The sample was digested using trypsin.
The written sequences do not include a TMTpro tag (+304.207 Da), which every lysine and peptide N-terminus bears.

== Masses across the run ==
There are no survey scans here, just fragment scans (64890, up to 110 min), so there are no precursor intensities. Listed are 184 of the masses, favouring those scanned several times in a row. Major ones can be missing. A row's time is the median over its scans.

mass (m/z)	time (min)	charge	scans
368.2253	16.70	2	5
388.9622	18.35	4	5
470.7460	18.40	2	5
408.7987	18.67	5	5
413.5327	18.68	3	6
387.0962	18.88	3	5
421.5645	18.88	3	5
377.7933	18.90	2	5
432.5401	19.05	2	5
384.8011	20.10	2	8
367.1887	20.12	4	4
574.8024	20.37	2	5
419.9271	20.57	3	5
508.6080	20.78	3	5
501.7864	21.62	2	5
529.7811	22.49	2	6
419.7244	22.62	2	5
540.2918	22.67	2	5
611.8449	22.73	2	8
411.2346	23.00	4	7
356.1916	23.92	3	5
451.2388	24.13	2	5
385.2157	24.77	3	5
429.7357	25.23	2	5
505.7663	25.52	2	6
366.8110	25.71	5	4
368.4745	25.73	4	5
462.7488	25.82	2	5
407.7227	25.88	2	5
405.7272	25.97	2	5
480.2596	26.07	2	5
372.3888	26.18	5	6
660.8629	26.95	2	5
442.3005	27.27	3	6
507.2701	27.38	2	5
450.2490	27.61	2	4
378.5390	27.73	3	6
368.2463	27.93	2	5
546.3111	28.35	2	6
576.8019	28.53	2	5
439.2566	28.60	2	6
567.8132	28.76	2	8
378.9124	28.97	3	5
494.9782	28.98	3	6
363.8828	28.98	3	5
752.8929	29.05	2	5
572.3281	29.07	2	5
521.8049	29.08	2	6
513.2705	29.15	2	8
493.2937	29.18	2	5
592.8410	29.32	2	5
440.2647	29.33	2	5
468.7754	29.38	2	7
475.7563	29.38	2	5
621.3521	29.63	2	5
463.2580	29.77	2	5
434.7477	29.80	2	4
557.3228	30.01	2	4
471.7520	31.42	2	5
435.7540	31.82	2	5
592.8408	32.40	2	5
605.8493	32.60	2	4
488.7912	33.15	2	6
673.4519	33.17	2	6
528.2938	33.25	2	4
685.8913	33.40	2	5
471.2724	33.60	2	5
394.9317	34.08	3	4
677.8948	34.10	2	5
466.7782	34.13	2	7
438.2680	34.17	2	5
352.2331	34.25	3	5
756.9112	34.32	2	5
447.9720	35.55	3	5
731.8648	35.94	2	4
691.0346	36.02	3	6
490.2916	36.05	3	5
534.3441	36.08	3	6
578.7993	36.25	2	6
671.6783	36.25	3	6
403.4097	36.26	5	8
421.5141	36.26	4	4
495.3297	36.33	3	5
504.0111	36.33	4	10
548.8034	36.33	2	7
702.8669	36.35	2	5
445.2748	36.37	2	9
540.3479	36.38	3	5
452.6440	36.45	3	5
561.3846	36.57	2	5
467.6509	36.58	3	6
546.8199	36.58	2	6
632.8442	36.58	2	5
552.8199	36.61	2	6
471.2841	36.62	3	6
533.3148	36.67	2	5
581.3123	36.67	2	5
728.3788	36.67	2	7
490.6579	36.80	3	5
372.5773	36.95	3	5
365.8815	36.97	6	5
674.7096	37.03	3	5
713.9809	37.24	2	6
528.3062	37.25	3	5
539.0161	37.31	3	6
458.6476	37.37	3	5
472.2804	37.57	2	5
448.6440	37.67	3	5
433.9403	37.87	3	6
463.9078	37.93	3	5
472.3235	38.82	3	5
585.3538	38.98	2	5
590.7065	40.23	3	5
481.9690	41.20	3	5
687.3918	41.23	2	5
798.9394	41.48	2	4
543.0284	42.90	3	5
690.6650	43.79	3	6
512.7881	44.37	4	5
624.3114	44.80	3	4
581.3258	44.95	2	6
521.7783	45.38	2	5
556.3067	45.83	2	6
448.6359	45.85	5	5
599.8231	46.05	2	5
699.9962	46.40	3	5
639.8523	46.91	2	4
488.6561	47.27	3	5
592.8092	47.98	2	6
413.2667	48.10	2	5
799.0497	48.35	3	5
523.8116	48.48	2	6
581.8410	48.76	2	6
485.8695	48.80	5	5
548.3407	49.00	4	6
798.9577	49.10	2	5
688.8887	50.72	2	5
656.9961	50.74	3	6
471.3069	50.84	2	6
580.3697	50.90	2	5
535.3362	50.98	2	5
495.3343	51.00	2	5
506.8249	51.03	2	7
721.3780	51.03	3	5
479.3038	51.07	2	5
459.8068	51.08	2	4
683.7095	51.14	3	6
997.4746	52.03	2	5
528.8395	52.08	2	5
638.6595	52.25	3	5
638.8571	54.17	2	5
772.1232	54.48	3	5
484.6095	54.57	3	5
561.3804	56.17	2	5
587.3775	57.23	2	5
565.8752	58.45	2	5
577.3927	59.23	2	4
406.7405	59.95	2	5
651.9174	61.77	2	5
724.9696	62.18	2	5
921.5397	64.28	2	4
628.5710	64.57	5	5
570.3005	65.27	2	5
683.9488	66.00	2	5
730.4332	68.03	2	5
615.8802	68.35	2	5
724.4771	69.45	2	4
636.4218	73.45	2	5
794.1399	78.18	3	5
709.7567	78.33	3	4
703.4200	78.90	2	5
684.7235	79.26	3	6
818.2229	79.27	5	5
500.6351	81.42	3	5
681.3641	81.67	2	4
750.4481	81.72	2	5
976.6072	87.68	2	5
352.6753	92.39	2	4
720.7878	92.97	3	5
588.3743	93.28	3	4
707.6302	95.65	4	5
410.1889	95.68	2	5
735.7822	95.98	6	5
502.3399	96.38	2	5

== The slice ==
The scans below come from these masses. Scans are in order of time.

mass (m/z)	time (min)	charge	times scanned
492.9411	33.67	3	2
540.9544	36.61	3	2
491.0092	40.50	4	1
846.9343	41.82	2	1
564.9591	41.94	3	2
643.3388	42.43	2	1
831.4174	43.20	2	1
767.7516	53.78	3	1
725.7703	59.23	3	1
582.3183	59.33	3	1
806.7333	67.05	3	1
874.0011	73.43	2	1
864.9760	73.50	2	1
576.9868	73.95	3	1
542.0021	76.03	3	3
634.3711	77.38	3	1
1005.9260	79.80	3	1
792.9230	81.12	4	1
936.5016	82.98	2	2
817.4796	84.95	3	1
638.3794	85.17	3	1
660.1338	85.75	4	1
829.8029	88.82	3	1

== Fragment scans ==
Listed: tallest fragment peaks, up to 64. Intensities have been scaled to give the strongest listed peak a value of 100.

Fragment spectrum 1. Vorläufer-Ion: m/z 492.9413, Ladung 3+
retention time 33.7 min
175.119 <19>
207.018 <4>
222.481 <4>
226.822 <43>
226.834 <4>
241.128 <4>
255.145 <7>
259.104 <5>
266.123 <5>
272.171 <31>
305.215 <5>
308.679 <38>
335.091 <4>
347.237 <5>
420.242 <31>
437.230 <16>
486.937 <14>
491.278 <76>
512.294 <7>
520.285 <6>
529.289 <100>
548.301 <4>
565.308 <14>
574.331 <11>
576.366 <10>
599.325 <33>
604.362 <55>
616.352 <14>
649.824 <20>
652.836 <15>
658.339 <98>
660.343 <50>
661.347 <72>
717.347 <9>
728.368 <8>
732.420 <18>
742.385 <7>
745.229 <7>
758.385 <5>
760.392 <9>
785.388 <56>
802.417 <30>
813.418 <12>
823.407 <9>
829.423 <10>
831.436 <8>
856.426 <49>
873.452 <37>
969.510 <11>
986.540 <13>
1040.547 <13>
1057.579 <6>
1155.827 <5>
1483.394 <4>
Peak assignments:
m/z 529.289: y10++
m/z 491.278: b2
m/z 785.388: y7-NH3
m/z 604.362: b3
m/z 856.426: y8-NH3
m/z 308.679: y5++
m/z 873.452: y8
m/z 599.325: y5-NH3
m/z 420.242: b1
m/z 272.171: y2
m/z 802.417: y7
m/z 175.119: y1
m/z 732.420: b5
m/z 437.230: y8++
m/z 486.937: precursor-H2O+++
m/z 616.352: y5
m/z 1040.547: y10-NH3
m/z 986.540: y9
m/z 969.510: y9-NH3
m/z 576.366: a3
m/z 728.368: y6-NH3
m/z 255.145: y2-NH3
m/z 512.294: y4-NH3
m/z 1057.579: y10
m/z 520.285: y10-H2O++
m/z 305.215: whole tag
Top hit: DALAGESTRPR
Chance of being right: 99%

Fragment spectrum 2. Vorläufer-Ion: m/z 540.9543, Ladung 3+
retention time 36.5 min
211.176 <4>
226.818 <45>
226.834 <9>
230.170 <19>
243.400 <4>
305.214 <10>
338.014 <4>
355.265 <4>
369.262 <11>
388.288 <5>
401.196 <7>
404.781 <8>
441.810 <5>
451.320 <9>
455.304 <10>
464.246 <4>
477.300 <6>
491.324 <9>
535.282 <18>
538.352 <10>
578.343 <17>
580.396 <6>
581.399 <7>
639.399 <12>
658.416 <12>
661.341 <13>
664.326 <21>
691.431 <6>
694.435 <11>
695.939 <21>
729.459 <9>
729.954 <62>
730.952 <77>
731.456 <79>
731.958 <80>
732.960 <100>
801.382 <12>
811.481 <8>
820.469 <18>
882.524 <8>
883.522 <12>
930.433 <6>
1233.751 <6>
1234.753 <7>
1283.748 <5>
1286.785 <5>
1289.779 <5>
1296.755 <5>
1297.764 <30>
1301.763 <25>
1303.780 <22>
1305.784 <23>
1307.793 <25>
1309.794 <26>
Peak assignments:
m/z 664.326: y6
m/z 820.469: b5
m/z 535.282: y5
m/z 578.343: b3
m/z 801.382: y7
m/z 305.214: whole tag
m/z 401.196: y7++
m/z 930.433: y8
m/z 691.431: b4
m/z 477.300: b2
m/z 464.246: y4
Top hit: TATIEHEATTSR
Chance of being right: 60%
Other candidates: TATLEHEATTSR (prob. 30%)
The I/L forms fit the peaks equally well.

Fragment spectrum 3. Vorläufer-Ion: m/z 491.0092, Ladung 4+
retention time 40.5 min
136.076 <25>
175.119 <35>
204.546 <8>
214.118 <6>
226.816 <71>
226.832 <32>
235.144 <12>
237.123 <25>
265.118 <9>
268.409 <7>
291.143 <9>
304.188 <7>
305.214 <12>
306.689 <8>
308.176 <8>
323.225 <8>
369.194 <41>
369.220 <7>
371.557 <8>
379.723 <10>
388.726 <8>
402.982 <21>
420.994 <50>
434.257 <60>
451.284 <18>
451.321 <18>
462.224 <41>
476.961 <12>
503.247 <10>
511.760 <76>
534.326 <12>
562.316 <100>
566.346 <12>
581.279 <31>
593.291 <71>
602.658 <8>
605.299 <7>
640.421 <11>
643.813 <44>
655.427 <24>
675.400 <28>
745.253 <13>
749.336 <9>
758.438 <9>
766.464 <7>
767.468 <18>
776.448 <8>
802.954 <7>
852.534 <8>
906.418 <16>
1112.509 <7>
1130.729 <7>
Peak assignments:
m/z 562.316: b2
m/z 511.760: y9++
m/z 593.291: y10++
m/z 434.257: b1
m/z 643.813: y11++
m/z 462.224: y8++
m/z 369.194: y6++
m/z 175.119: y1
m/z 581.279: y5
m/z 675.400: b3
m/z 237.123: internal-TY-CO
m/z 136.076: Y immonium
m/z 906.418: y8-NH3
m/z 534.326: a2
m/z 305.214: whole tag
m/z 503.247: y9-NH3++
m/z 758.438: b4-H2O
m/z 265.118: internal-TY
m/z 291.143: y5++
m/z 776.448: b4
Top hit: EQITYVADRPGHDR
Chance of being right: 99%

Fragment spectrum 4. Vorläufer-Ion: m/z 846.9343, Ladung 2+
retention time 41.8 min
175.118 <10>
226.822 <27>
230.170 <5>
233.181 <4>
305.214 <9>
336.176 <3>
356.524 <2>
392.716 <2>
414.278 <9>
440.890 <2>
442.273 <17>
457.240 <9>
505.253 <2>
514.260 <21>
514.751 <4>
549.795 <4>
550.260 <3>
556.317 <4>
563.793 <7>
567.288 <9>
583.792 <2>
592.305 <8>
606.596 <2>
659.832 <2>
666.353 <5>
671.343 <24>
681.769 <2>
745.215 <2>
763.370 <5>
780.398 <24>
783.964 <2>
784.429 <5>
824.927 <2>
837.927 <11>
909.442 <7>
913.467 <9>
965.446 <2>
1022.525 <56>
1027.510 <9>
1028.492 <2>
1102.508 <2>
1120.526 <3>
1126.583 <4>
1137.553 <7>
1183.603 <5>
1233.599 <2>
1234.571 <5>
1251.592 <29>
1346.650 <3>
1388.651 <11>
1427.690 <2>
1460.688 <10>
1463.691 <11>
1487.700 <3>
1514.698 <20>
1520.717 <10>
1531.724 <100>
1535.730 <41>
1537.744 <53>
Peak assignments:
m/z 1022.525: y9
m/z 1251.592: y11
m/z 671.343: b3
m/z 780.398: y7
m/z 514.260: b6++
m/z 442.273: b1
m/z 837.927: precursor-H2O++
m/z 175.118: y1
m/z 305.214: whole tag
m/z 414.278: a1
m/z 1027.510: b6
m/z 567.288: y5
m/z 913.467: b5
m/z 592.305: b8++
m/z 1137.553: y10
m/z 563.793: b7++
m/z 909.442: y8
m/z 1234.571: y11-NH3
m/z 763.370: y7-NH3
m/z 1183.603: b8
m/z 784.429: b4
m/z 666.353: y6
m/z 556.317: b2
m/z 1126.583: b7
m/z 1120.526: y10-NH3
m/z 550.260: y5-NH3
m/z 505.253: b6-H2O++
m/z 583.792: b8-NH3++
Top hit: HNDLENVGYTAR
Chance of being right: 99%

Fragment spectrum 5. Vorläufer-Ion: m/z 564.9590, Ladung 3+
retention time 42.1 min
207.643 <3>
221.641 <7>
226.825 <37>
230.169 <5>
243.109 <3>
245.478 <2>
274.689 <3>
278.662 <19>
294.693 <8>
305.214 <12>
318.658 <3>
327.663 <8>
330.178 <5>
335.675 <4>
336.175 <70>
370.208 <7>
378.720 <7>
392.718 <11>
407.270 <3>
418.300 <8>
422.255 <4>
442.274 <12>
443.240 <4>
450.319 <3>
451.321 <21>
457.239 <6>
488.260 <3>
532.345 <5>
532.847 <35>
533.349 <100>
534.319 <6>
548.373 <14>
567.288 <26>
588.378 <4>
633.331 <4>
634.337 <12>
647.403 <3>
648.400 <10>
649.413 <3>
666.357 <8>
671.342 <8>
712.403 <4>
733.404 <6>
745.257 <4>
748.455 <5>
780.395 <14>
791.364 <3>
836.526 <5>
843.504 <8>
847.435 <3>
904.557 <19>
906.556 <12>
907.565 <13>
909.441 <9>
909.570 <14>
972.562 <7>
The same neutral mass as scan 4, at another charge and at about the same time. Recurring here: scan 4's b1, b3, y5, y6, y7 and y8.
Peak assignments:
m/z 336.175: b3++
m/z 567.288: y5
m/z 278.662: b2++
m/z 780.395: y7
m/z 442.274: b1
m/z 305.214: whole tag
m/z 392.718: b4++
m/z 909.441: y8
m/z 666.357: y6
m/z 327.663: b3-NH3++
m/z 671.342: b3
m/z 221.641: b1++
m/z 457.239: b5++
m/z 330.178: y3-NH3
Top hit: HNDLENVGYTAR
Chance of being right: 99%

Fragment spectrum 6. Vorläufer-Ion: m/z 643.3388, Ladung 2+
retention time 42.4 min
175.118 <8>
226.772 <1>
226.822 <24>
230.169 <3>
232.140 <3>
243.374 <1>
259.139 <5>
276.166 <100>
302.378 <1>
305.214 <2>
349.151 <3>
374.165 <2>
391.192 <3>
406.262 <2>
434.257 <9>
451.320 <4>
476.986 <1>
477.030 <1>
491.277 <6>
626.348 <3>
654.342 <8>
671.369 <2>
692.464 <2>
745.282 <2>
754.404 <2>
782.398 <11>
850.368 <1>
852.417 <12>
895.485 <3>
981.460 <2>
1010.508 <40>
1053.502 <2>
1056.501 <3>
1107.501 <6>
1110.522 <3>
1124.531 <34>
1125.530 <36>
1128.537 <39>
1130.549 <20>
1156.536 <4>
Peak assignments:
m/z 276.166: y2
m/z 1010.508: b6
m/z 852.417: y7
m/z 782.398: b4
m/z 434.257: b1
m/z 654.342: b3
m/z 175.118: y1
m/z 491.277: b2
m/z 259.139: y2-NH3
m/z 626.348: a3
m/z 895.485: b5
m/z 349.151: internal-GYQ
m/z 391.192: y3
m/z 305.214: whole tag
m/z 406.262: a1
m/z 754.404: a4
m/z 374.165: y3-NH3
Top hit: EGYQLDTR
Chance of being right: 99%

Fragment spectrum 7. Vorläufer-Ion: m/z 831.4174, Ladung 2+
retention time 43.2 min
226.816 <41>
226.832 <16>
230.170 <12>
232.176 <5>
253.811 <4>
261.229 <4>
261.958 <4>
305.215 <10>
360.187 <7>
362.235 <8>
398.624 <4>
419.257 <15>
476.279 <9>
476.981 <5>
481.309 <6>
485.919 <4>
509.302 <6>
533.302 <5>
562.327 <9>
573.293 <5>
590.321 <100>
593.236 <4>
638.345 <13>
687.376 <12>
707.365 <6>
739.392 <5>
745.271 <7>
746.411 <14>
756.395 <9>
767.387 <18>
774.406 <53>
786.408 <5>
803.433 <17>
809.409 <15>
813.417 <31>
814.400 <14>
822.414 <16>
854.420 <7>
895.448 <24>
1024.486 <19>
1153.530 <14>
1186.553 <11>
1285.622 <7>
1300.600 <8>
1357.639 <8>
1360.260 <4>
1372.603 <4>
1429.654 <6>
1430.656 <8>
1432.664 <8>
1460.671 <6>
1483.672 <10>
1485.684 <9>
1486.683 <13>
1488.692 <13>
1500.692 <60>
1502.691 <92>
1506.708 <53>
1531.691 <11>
Peak assignments:
m/z 895.448: y9
m/z 1024.486: y10
m/z 767.387: b4
m/z 822.414: precursor-H2O++
m/z 1153.530: y11
m/z 638.345: b3
m/z 1186.553: b9
m/z 305.215: whole tag
m/z 476.279: y4
m/z 362.235: b1
m/z 1300.600: y12
m/z 854.420: b5
m/z 360.187: y3-NH3
m/z 1285.622: b10
m/z 707.365: y7
m/z 509.302: b2
m/z 481.309: a2
m/z 739.392: a4
m/z 533.302: y5
Top hit: GFEESTSSGVTTR
Chance of being right: 99%

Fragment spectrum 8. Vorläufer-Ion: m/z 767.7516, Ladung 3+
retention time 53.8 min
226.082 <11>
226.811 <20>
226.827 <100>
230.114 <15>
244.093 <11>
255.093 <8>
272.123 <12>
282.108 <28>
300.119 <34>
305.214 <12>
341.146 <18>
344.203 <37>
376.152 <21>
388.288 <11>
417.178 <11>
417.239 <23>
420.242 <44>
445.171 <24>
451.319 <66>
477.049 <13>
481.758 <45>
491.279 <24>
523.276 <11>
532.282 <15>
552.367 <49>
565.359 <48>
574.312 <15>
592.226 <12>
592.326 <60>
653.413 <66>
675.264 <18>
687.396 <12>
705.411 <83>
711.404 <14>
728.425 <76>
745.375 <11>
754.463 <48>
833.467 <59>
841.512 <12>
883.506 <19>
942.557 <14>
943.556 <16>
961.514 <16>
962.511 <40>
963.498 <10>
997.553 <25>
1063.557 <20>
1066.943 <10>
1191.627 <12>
Peak assignments:
m/z 705.411: b4
m/z 653.413: y3
m/z 451.319: y1
m/z 592.326: b3
m/z 833.467: b5
m/z 552.367: y2
m/z 754.463: y4
m/z 420.242: b1
m/z 962.511: b6
m/z 997.553: y6
m/z 491.279: b2
m/z 1063.557: b7
m/z 883.506: y5
m/z 230.114: internal-TQ
m/z 574.312: b3-H2O
m/z 1191.627: b8
m/z 687.396: b4-H2O
m/z 305.214: whole tag
m/z 226.082: internal-NE-H2O
m/z 244.093: internal-NE
Top hit: N(+0.98)ATLQETQINETTTK
Chance of being right: 99%

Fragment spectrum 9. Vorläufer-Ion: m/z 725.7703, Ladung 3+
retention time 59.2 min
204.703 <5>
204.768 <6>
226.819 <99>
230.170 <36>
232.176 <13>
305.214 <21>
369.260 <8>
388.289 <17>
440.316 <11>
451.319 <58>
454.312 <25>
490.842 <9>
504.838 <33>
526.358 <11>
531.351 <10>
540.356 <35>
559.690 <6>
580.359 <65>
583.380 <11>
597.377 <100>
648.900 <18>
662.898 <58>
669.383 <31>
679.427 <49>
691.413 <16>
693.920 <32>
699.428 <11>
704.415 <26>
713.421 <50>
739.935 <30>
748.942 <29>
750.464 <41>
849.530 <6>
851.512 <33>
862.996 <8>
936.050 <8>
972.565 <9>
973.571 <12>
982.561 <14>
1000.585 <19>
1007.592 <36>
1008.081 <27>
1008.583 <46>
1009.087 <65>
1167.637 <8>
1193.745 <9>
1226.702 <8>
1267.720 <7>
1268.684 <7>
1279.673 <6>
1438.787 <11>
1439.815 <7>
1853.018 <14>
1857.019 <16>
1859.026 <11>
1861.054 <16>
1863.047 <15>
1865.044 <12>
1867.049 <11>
Peak assignments:
m/z 597.377: b6++
m/z 580.359: y2
m/z 451.319: y1
m/z 662.898: b7++
m/z 713.421: b8++
m/z 679.427: y3
m/z 750.464: y4
m/z 540.356: b5++
m/z 504.838: b4++
m/z 851.512: y5
m/z 739.935: b9-H2O++
m/z 748.942: b9++
m/z 704.415: b8-H2O++
m/z 454.312: b3++
m/z 305.214: whole tag
m/z 982.561: y6
m/z 1438.787: y11
m/z 531.351: b5-H2O++
m/z 1193.745: b6
m/z 862.996: b11++
m/z 369.260: b1++
m/z 1167.637: y8
m/z 1268.684: y9
Top hit: KGLTANMTAVEK
Chance of being right: 99%

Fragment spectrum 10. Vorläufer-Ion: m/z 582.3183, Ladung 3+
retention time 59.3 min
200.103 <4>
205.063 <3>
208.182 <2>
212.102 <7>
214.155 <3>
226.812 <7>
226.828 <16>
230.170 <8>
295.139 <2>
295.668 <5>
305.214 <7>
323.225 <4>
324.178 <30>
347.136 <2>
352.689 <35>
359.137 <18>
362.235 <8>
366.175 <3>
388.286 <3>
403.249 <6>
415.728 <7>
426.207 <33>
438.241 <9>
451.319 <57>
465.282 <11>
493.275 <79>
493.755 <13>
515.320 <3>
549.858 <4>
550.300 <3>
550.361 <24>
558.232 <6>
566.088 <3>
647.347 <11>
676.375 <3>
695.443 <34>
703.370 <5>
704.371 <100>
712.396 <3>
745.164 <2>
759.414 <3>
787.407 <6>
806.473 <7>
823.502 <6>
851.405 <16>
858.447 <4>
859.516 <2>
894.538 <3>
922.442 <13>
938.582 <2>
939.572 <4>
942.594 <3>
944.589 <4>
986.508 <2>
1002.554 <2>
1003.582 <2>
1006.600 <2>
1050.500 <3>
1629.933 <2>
Peak assignments:
m/z 704.371: b5
m/z 493.275: b2
m/z 451.319: y1
m/z 695.443: y3
m/z 359.137: internal-PGGM(+15.99)
m/z 851.405: b6
m/z 922.442: b7
m/z 465.282: a2
m/z 647.347: b4
m/z 362.235: b1
m/z 806.473: y4-NH3
m/z 305.214: whole tag
m/z 212.102: internal-PGG
m/z 787.407: b6-CH4SO
m/z 558.232: internal-PGGM(+15.99)AQ
m/z 823.502: y4
m/z 200.103: internal-AQ
m/z 858.447: b7-CH4SO
m/z 676.375: a5
m/z 1050.500: b8
m/z 205.063: internal-GM(+15.99)
m/z 894.538: y5
m/z 986.508: b8-CH4SO
m/z 347.136: internal-M(+15.99)AQ
Top hit: GMPGGM(+15.99)AQLMK
Chance of being right: 99%

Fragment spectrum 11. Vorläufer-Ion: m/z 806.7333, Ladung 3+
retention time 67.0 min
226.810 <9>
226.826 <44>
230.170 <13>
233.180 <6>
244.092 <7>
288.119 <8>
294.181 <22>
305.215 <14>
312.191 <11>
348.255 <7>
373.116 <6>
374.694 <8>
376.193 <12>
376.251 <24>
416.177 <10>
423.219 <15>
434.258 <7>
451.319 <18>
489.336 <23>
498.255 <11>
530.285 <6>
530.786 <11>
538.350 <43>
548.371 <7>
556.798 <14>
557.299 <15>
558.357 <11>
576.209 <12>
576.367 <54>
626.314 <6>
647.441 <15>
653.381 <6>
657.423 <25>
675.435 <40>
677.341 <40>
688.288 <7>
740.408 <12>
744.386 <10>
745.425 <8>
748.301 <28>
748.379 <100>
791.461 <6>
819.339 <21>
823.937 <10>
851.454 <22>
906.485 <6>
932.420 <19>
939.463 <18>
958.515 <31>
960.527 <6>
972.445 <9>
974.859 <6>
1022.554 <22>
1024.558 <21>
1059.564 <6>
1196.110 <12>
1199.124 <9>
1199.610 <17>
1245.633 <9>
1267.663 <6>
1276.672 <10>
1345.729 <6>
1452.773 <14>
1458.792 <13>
Peak assignments: no assignments
Top hit: unidentified

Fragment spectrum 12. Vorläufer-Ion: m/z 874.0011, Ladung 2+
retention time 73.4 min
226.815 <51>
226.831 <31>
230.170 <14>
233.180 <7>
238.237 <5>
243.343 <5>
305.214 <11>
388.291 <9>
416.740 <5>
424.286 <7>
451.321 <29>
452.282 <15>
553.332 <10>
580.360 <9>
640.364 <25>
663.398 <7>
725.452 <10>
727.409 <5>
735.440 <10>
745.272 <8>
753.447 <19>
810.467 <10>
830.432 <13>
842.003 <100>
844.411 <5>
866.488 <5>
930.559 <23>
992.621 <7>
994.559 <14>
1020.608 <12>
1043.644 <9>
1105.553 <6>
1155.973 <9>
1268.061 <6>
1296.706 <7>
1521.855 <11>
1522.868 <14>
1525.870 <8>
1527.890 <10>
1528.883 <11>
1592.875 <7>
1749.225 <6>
Peak assignments:
m/z 842.003: precursor-CH4SO++
m/z 451.321: y1
m/z 640.364: b3
m/z 930.559: y6-CH4SO
m/z 753.447: b4
m/z 452.282: b1
m/z 994.559: y6
m/z 1020.608: b7
m/z 305.214: whole tag
m/z 810.467: b5
m/z 553.332: b2
m/z 725.452: a4
m/z 735.440: b4-H2O
m/z 580.360: y2
m/z 1043.644: y7-CH4SO
m/z 424.286: a1
m/z 663.398: y3-CH4SO
m/z 727.409: y3
Top hit: FTSIGPLM(+15.99)EK
Chance of being right: 99%

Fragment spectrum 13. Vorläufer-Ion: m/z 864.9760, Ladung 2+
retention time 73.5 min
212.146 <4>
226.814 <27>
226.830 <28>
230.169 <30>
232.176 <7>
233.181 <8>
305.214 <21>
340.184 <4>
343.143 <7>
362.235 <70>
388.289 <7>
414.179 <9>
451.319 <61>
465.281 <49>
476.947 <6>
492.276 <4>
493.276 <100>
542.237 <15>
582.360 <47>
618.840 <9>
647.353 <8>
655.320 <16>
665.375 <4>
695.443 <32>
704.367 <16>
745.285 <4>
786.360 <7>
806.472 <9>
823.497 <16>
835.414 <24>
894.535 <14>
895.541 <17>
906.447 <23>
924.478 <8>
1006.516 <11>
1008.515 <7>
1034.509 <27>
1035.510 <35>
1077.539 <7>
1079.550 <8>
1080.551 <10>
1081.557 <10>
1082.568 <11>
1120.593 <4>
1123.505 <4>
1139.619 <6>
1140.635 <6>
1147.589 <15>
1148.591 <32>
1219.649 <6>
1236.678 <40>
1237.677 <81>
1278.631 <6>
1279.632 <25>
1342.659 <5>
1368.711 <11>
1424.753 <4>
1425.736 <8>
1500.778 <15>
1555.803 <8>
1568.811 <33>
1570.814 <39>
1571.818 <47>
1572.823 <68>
Against scan 10, the neutral mass is about 16.00 Da lighter. Shared peaks include that scan's b1, b2, b4, b5, y1, y3, y4 and y5. Moved by the same mass: that scan's b6 to 835.414, b7 to 906.447, b8 to 1034.509.
Peak assignments:
m/z 493.276: b2
m/z 362.235: b1
m/z 451.319: y1
m/z 465.281: a2
m/z 582.360: y2
m/z 1236.678: y9
m/z 695.443: y3
m/z 1034.509: b8
m/z 835.414: b6
m/z 906.447: b7
m/z 305.214: whole tag
m/z 704.367: b5
m/z 823.497: y4
m/z 1147.589: b9
m/z 542.237: internal-PGGMAQ
m/z 894.535: y5
m/z 1006.516: a8
m/z 414.179: internal-PGGMA
m/z 618.840: y9++
m/z 806.472: y4-NH3
m/z 647.353: b4
m/z 343.143: internal-MPGG
m/z 1278.631: b10
m/z 1219.649: y9-NH3
m/z 1139.619: y8
Top hit: GMPGGMAQLMK
Chance of being right: 99%

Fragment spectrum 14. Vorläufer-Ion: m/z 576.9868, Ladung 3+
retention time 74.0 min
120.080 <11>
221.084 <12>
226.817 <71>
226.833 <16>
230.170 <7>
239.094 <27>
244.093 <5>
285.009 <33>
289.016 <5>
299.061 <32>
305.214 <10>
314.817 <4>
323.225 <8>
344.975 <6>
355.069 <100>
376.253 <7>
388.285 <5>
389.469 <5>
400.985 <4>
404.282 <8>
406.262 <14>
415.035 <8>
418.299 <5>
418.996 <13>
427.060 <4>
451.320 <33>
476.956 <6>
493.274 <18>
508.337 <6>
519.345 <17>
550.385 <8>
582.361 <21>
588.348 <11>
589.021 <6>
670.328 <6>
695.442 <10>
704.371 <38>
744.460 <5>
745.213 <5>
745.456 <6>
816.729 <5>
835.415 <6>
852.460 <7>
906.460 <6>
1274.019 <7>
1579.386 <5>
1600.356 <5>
The same neutral mass as scan 13, in a different charge state and at about the same time. Recurring here: that scan's b2, b5, b6, b7, y1, y2 and y3.
Peak assignments:
m/z 704.371: b5
m/z 451.320: y1
m/z 582.361: y2
m/z 493.274: b2
m/z 305.214: whole tag
m/z 695.442: y3
m/z 835.415: b6
m/z 906.460: b7
Top hit: GMPGGMAQLMK
Chance of being right: 99%

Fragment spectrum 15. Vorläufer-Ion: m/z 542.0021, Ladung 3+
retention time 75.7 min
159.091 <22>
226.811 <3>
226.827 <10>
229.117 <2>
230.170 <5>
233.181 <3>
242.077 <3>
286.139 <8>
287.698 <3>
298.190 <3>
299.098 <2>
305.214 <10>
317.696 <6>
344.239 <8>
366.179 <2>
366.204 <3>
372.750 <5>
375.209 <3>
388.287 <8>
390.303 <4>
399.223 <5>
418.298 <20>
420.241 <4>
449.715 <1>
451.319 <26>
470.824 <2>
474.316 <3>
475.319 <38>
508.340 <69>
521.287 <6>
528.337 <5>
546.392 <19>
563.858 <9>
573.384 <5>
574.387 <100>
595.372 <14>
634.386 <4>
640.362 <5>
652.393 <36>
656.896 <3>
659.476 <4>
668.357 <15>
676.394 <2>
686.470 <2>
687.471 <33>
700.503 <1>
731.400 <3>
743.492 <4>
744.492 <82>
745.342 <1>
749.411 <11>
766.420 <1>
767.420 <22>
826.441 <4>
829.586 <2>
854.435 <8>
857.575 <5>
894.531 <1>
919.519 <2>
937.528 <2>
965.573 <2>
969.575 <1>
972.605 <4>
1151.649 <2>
Peak assignments:
m/z 574.387: b3
m/z 744.492: b5
m/z 508.340: y2
m/z 475.319: b2
m/z 652.393: y4
m/z 687.471: b4
m/z 451.319: y1
m/z 767.420: y5
m/z 418.298: b1
m/z 546.392: a3
m/z 595.372: y3
m/z 749.411: y5-H2O
m/z 305.214: whole tag
m/z 286.139: internal-GLN(+0.98)
m/z 317.696: y4-H2O++
m/z 857.575: b6
m/z 399.223: internal-LGLN(+0.98)
m/z 634.386: y4-H2O
m/z 390.303: a1
m/z 972.605: b7
m/z 659.476: a4
m/z 375.209: y5-H2O++
m/z 298.190: y3++
m/z 229.117: internal-LN(+0.98)
m/z 829.586: a6
m/z 919.519: y7-H2O
m/z 937.528: y7
Top hit: IGVLGLN(+0.98)GSGK
Chance of being right: 99%

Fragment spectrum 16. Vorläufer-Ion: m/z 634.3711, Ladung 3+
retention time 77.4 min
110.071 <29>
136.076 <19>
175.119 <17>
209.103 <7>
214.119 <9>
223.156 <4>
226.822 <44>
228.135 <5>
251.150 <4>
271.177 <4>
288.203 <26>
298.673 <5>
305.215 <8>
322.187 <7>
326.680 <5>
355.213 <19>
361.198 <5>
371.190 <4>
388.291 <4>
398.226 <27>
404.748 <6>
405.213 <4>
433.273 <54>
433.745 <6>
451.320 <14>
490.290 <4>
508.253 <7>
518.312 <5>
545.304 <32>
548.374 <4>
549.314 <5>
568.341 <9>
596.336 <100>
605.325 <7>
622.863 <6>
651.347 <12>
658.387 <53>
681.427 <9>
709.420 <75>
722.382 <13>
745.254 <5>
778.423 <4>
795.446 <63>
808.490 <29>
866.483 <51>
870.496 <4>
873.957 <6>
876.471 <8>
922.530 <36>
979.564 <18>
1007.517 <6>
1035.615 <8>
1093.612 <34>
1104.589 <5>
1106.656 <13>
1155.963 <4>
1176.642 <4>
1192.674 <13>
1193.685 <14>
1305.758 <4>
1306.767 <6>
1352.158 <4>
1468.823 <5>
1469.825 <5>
Peak assignments:
m/z 596.336: b2
m/z 709.420: b3
m/z 795.446: y6
m/z 433.273: b1
m/z 658.387: y5
m/z 866.483: y7
m/z 922.530: b5
m/z 1093.612: y9
m/z 545.304: y4
m/z 808.490: b4
m/z 110.071: H immonium
m/z 398.226: y6++
m/z 288.203: y2
m/z 136.076: Y immonium
m/z 979.564: y8
m/z 175.119: y1
m/z 1193.685: y10 isotope
m/z 1106.656: b7
m/z 1192.674: y10
m/z 681.427: a3
m/z 568.341: a2
m/z 214.119: internal-VN
m/z 1035.615: b6
m/z 305.215: whole tag
m/z 508.253: internal-HLQE
m/z 209.103: internal-AH
m/z 322.187: internal-LAH
m/z 433.745: y7++
m/z 1306.767: y11 isotope
m/z 1469.825: y12 isotope
m/z 228.135: internal-NL
m/z 1468.823: y12
m/z 223.156: internal-HL-CO
m/z 1305.758: y11
m/z 371.190: internal-LQE
m/z 271.177: y2-NH3
m/z 251.150: internal-HL
m/z 778.423: y6-NH3
m/z 490.290: y8++
Top hit: QYLVNLAHLQEIR
Chance of being right: 99%

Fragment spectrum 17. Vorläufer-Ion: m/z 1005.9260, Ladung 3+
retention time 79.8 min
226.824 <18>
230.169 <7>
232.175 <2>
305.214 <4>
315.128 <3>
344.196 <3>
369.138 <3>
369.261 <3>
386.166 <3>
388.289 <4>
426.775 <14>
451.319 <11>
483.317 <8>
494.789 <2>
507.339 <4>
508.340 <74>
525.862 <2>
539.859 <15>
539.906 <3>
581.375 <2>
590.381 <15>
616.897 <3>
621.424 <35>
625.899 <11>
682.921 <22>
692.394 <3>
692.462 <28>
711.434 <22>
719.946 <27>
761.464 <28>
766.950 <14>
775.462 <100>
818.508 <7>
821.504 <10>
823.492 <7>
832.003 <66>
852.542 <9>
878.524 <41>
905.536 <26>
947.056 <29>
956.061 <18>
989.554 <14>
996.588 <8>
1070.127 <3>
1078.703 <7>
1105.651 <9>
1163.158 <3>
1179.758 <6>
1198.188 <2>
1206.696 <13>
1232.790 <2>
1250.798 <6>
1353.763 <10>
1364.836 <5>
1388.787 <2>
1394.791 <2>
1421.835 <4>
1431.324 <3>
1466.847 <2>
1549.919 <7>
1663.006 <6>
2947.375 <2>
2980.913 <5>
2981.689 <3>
Peak assignments:
m/z 775.462: b9++
m/z 508.340: y2
m/z 832.003: b10++
m/z 878.524: y6
m/z 621.424: y3
m/z 947.056: b12-H2O++
m/z 692.462: y4
m/z 905.536: b11++
m/z 682.921: b7++
m/z 711.434: b8++
m/z 956.061: b12++
m/z 539.859: b4++
m/z 590.381: b5++
m/z 989.554: y7-NH3
m/z 426.775: b2++
m/z 766.950: b9-NH3++
m/z 1206.696: y9
m/z 625.899: b6++
m/z 451.319: y1
m/z 821.504: y5
m/z 1353.763: y10
m/z 1105.651: y8
m/z 852.542: b2
m/z 483.317: b3++
m/z 996.588: b13-H2O++
m/z 823.492: b10-NH3++
m/z 1078.703: b4
m/z 1549.919: b9
m/z 1250.798: b6
m/z 1179.758: b5
m/z 1663.006: b10
m/z 1364.836: b7
m/z 305.214: whole tag
m/z 616.897: b6-H2O++
m/z 315.128: internal-QGE
m/z 369.261: b1++
m/z 386.166: internal-QGEA
m/z 1466.847: y11
m/z 581.375: b5-H2O++
m/z 494.789: y7-H2O++
m/z 1232.790: b6-H2O
Top hit: KDLLTANGQIFTVQGEAIGK
Chance of being right: 99%

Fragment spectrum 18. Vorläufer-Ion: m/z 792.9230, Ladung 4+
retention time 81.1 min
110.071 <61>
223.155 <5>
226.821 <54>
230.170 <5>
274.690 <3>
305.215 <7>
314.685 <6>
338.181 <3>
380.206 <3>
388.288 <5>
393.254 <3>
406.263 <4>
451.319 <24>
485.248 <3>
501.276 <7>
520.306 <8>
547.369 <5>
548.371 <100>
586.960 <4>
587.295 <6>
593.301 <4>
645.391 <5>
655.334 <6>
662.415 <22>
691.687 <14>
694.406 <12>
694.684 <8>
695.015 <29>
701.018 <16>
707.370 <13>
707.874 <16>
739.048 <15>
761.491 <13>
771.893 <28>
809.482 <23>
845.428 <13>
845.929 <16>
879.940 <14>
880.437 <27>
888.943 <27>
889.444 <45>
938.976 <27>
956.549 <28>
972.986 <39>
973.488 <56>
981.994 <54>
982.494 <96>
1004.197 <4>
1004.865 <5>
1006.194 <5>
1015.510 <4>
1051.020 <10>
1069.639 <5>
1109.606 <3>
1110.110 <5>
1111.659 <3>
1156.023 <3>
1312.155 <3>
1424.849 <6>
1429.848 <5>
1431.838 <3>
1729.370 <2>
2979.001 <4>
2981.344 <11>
Peak assignments:
m/z 548.371: y2
m/z 982.494: b15++ isotope
m/z 110.071: H immonium
m/z 973.488: b15-NH3++
m/z 981.994: b15++
m/z 889.444: b13++ isotope
m/z 972.986: b15-H2O++
m/z 771.893: b11++
m/z 956.549: y5
m/z 880.437: b13-NH3++
m/z 888.943: b13++
m/z 451.319: y1
m/z 809.482: y4
m/z 662.415: y3
m/z 707.874: b10++ isotope
m/z 879.940: b13-H2O++
m/z 707.370: b10++
m/z 520.306: b2
m/z 305.215: whole tag
m/z 501.276: b6++
m/z 1069.639: y6
m/z 645.391: y3-NH3
m/z 406.263: b1
m/z 338.181: internal-SHI
m/z 274.690: y2++
m/z 485.248: internal-SHIF
Top hit: TNPNNRPSIDEFSVSHIFFNPK
Chance of being right: 99%

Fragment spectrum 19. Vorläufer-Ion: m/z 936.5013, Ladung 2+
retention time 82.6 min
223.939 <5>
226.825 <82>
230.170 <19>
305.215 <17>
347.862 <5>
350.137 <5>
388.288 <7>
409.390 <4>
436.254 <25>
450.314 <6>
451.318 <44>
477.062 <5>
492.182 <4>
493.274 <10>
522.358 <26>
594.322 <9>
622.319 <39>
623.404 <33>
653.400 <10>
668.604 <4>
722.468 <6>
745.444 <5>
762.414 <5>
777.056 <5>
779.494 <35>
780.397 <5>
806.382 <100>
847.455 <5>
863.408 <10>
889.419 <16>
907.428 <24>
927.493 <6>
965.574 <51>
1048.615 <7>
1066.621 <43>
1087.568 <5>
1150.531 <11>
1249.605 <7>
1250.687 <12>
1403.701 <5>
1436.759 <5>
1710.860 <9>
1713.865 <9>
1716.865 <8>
Peak assignments: no assignments
Top hit: unknown

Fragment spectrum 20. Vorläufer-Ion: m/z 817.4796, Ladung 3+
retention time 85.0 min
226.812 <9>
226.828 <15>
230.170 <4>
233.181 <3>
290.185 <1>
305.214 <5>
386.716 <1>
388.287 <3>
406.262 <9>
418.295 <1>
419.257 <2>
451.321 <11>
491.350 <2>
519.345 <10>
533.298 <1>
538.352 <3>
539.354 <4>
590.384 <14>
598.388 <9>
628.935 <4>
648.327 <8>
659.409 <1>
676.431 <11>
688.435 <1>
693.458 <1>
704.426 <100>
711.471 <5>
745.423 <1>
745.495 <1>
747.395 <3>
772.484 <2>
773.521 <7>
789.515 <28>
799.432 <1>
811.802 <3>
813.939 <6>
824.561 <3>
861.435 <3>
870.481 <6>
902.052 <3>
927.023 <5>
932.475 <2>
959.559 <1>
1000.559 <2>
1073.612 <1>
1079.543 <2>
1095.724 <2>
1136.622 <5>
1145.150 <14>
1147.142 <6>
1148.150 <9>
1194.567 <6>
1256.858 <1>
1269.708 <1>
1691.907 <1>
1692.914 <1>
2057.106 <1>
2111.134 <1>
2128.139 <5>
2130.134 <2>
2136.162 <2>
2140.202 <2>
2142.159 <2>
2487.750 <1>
Peak assignments:
m/z 451.321: y1
m/z 598.388: y2
m/z 648.327: b3
m/z 870.481: b10++
m/z 1194.567: b8
m/z 813.939: b9++
m/z 305.214: whole tag
m/z 711.471: y3
m/z 927.023: b11++
m/z 628.935: y5++
m/z 861.435: b5
m/z 811.802: precursor-NH3+++
m/z 824.561: y4
m/z 747.395: b4
m/z 902.052: y10++
m/z 419.257: b1
m/z 932.475: b6
m/z 1000.559: b12++
m/z 1079.543: b7
m/z 533.298: b2
m/z 959.559: y11++
m/z 693.458: y3-H2O
m/z 1256.858: y5
Top hit: NNDVNAFDKLLFK
Chance of being right: 99%

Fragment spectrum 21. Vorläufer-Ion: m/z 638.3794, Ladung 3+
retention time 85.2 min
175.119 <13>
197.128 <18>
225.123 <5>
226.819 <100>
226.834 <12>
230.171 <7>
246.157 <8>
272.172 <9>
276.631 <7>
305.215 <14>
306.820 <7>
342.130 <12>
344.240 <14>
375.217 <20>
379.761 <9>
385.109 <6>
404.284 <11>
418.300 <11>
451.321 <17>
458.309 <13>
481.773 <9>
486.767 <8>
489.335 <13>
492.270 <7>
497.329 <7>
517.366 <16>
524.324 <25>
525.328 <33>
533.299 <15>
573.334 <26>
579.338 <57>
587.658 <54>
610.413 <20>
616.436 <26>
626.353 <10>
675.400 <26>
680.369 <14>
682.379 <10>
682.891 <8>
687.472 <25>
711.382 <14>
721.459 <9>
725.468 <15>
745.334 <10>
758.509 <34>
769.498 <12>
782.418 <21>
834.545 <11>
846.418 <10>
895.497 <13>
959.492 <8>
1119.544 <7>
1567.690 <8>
Peak assignments:
m/z 758.509: b5
m/z 616.436: b3
m/z 687.472: b4
m/z 782.418: y7-CH4SO
m/z 517.366: b2
m/z 305.215: whole tag
m/z 711.382: y6-CH4SO
m/z 175.119: y1
m/z 895.497: y8-CH4SO
m/z 404.284: b1
m/z 846.418: y7
m/z 272.172: y2
m/z 959.492: y8
Top hit: VIVAAPVIAELNM(+15.99)PR
Chance of being right: 99%

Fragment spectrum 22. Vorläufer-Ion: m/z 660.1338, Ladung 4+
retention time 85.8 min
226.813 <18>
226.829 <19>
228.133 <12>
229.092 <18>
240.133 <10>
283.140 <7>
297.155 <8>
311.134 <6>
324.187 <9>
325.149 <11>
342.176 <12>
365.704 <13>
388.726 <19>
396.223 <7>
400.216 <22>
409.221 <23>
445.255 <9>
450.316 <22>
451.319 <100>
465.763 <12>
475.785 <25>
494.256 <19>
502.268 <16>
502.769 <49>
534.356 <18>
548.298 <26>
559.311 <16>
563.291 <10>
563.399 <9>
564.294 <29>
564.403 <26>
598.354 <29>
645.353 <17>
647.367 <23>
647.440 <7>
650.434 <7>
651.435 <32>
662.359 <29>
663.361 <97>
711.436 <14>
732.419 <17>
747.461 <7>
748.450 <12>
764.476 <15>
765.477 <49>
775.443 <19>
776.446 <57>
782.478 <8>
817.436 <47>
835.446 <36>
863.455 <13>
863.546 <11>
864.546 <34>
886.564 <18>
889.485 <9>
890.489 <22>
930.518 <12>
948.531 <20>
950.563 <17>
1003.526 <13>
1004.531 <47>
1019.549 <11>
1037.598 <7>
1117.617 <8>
Peak assignments:
m/z 451.319: y1
m/z 817.436: b5-H2O
m/z 835.446: b5
m/z 598.354: y2
m/z 548.298: b2
m/z 475.785: y6++
m/z 647.367: b3
m/z 948.531: b6
m/z 534.356: y2-CH4SO
m/z 229.092: internal-GNG
m/z 886.564: y6-CH4SO
m/z 950.563: y6
m/z 711.436: y3
m/z 930.518: b6-H2O
m/z 342.176: internal-IGNG
m/z 240.133: internal-PAA
m/z 782.478: y4
m/z 647.440: y3-CH4SO
m/z 1037.598: y7
Top hit: ENVTSIIGNGVVLSPAALM(+15.99)K
Chance of being right: 99%
Likely also present: SGDVLNNIVNSIK, 3+, precursor 661.06. Ions: b3 564.294, y2 564.403, y3 651.435, b4 663.361, y4 765.477, b5 776.446, y5 864.546, b6 890.489, b7 1004.531, b8 1117.617

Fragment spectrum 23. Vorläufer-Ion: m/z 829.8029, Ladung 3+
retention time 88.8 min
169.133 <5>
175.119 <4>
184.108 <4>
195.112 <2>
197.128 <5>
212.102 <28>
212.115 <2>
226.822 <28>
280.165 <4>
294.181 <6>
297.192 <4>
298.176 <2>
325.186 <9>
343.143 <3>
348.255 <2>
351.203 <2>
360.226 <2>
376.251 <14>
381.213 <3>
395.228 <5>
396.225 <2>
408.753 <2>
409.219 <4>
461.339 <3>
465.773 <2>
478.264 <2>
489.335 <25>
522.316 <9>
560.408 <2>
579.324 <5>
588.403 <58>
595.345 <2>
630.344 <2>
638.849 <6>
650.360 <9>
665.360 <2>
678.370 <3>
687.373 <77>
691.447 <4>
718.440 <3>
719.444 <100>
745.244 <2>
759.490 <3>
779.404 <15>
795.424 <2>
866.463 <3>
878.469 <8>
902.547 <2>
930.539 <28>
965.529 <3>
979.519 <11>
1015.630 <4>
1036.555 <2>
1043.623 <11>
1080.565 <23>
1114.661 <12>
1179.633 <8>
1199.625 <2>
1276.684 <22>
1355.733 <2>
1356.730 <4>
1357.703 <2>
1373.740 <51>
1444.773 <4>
Peak assignments:
m/z 719.444: b4
m/z 687.373: y13++
m/z 588.403: b3
m/z 1373.740: y13
m/z 212.102: internal-PN
m/z 930.539: b6
m/z 489.335: b2
m/z 1080.565: y10
m/z 1276.684: y12
m/z 779.404: y7
m/z 376.251: b1
m/z 1114.661: b8
m/z 1043.623: b7
m/z 979.519: y9
m/z 650.360: y6
m/z 325.186: internal-PNL
m/z 1179.633: y11
m/z 878.469: y8
m/z 294.181: internal-PPV
m/z 638.849: y12++
m/z 169.133: internal-PV-CO
m/z 197.128: internal-PV
m/z 395.228: internal-PPVT
m/z 579.324: y5
m/z 1015.630: a7
m/z 691.447: a4
m/z 280.165: internal-PVT-H2O
m/z 1444.773: y14
m/z 184.108: internal-PN-CO
m/z 409.219: y3
m/z 175.119: y1
m/z 678.370: y13-H2O++
m/z 461.339: a2
m/z 343.143: internal-MPN
m/z 298.176: internal-PVT
m/z 396.225: internal-PNLA
m/z 902.547: a6
m/z 595.345: internal-PPVTTV
m/z 560.408: a3
m/z 348.255: a1
m/z 1355.733: y13-H2O
m/z 195.112: internal-PP
Top hit: AIVMPNLAPPVTTVEAAVAYR
Chance of being right: 99%

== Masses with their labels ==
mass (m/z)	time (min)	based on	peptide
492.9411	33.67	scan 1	DALAGESTRPR
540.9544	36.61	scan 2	TATIEHEATTSR (I or L uncertain)
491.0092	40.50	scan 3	EQITYVADRPGHDR
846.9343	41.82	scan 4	HNDLENVGYTAR
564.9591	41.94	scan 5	HNDLENVGYTAR
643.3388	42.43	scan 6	EGYQLDTR
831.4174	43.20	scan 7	GFEESTSSGVTTR
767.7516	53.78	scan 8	N(+0.98)ATLQETQINETTTK
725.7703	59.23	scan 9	KGLTANMTAVEK
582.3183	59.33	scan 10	GMPGGM(+15.99)AQLMK
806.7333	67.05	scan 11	unlabelled
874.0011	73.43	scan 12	FTSIGPLM(+15.99)EK
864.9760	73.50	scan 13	GMPGGMAQLMK
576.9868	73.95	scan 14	GMPGGMAQLMK
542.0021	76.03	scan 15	IGVLGLN(+0.98)GSGK
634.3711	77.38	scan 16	QYLVNLAHLQEIR
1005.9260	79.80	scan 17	KDLLTANGQIFTVQGEAIGK
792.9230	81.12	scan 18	TNPNNRPSIDEFSVSHIFFNPK
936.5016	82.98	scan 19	unlabelled
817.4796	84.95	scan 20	NNDVNAFDKLLFK
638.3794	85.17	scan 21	VIVAAPVIAELNM(+15.99)PR
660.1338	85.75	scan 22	ENVTSIIGNGVVLSPAALM(+15.99)K
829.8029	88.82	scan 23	AIVMPNLAPPVTTVEAAVAYR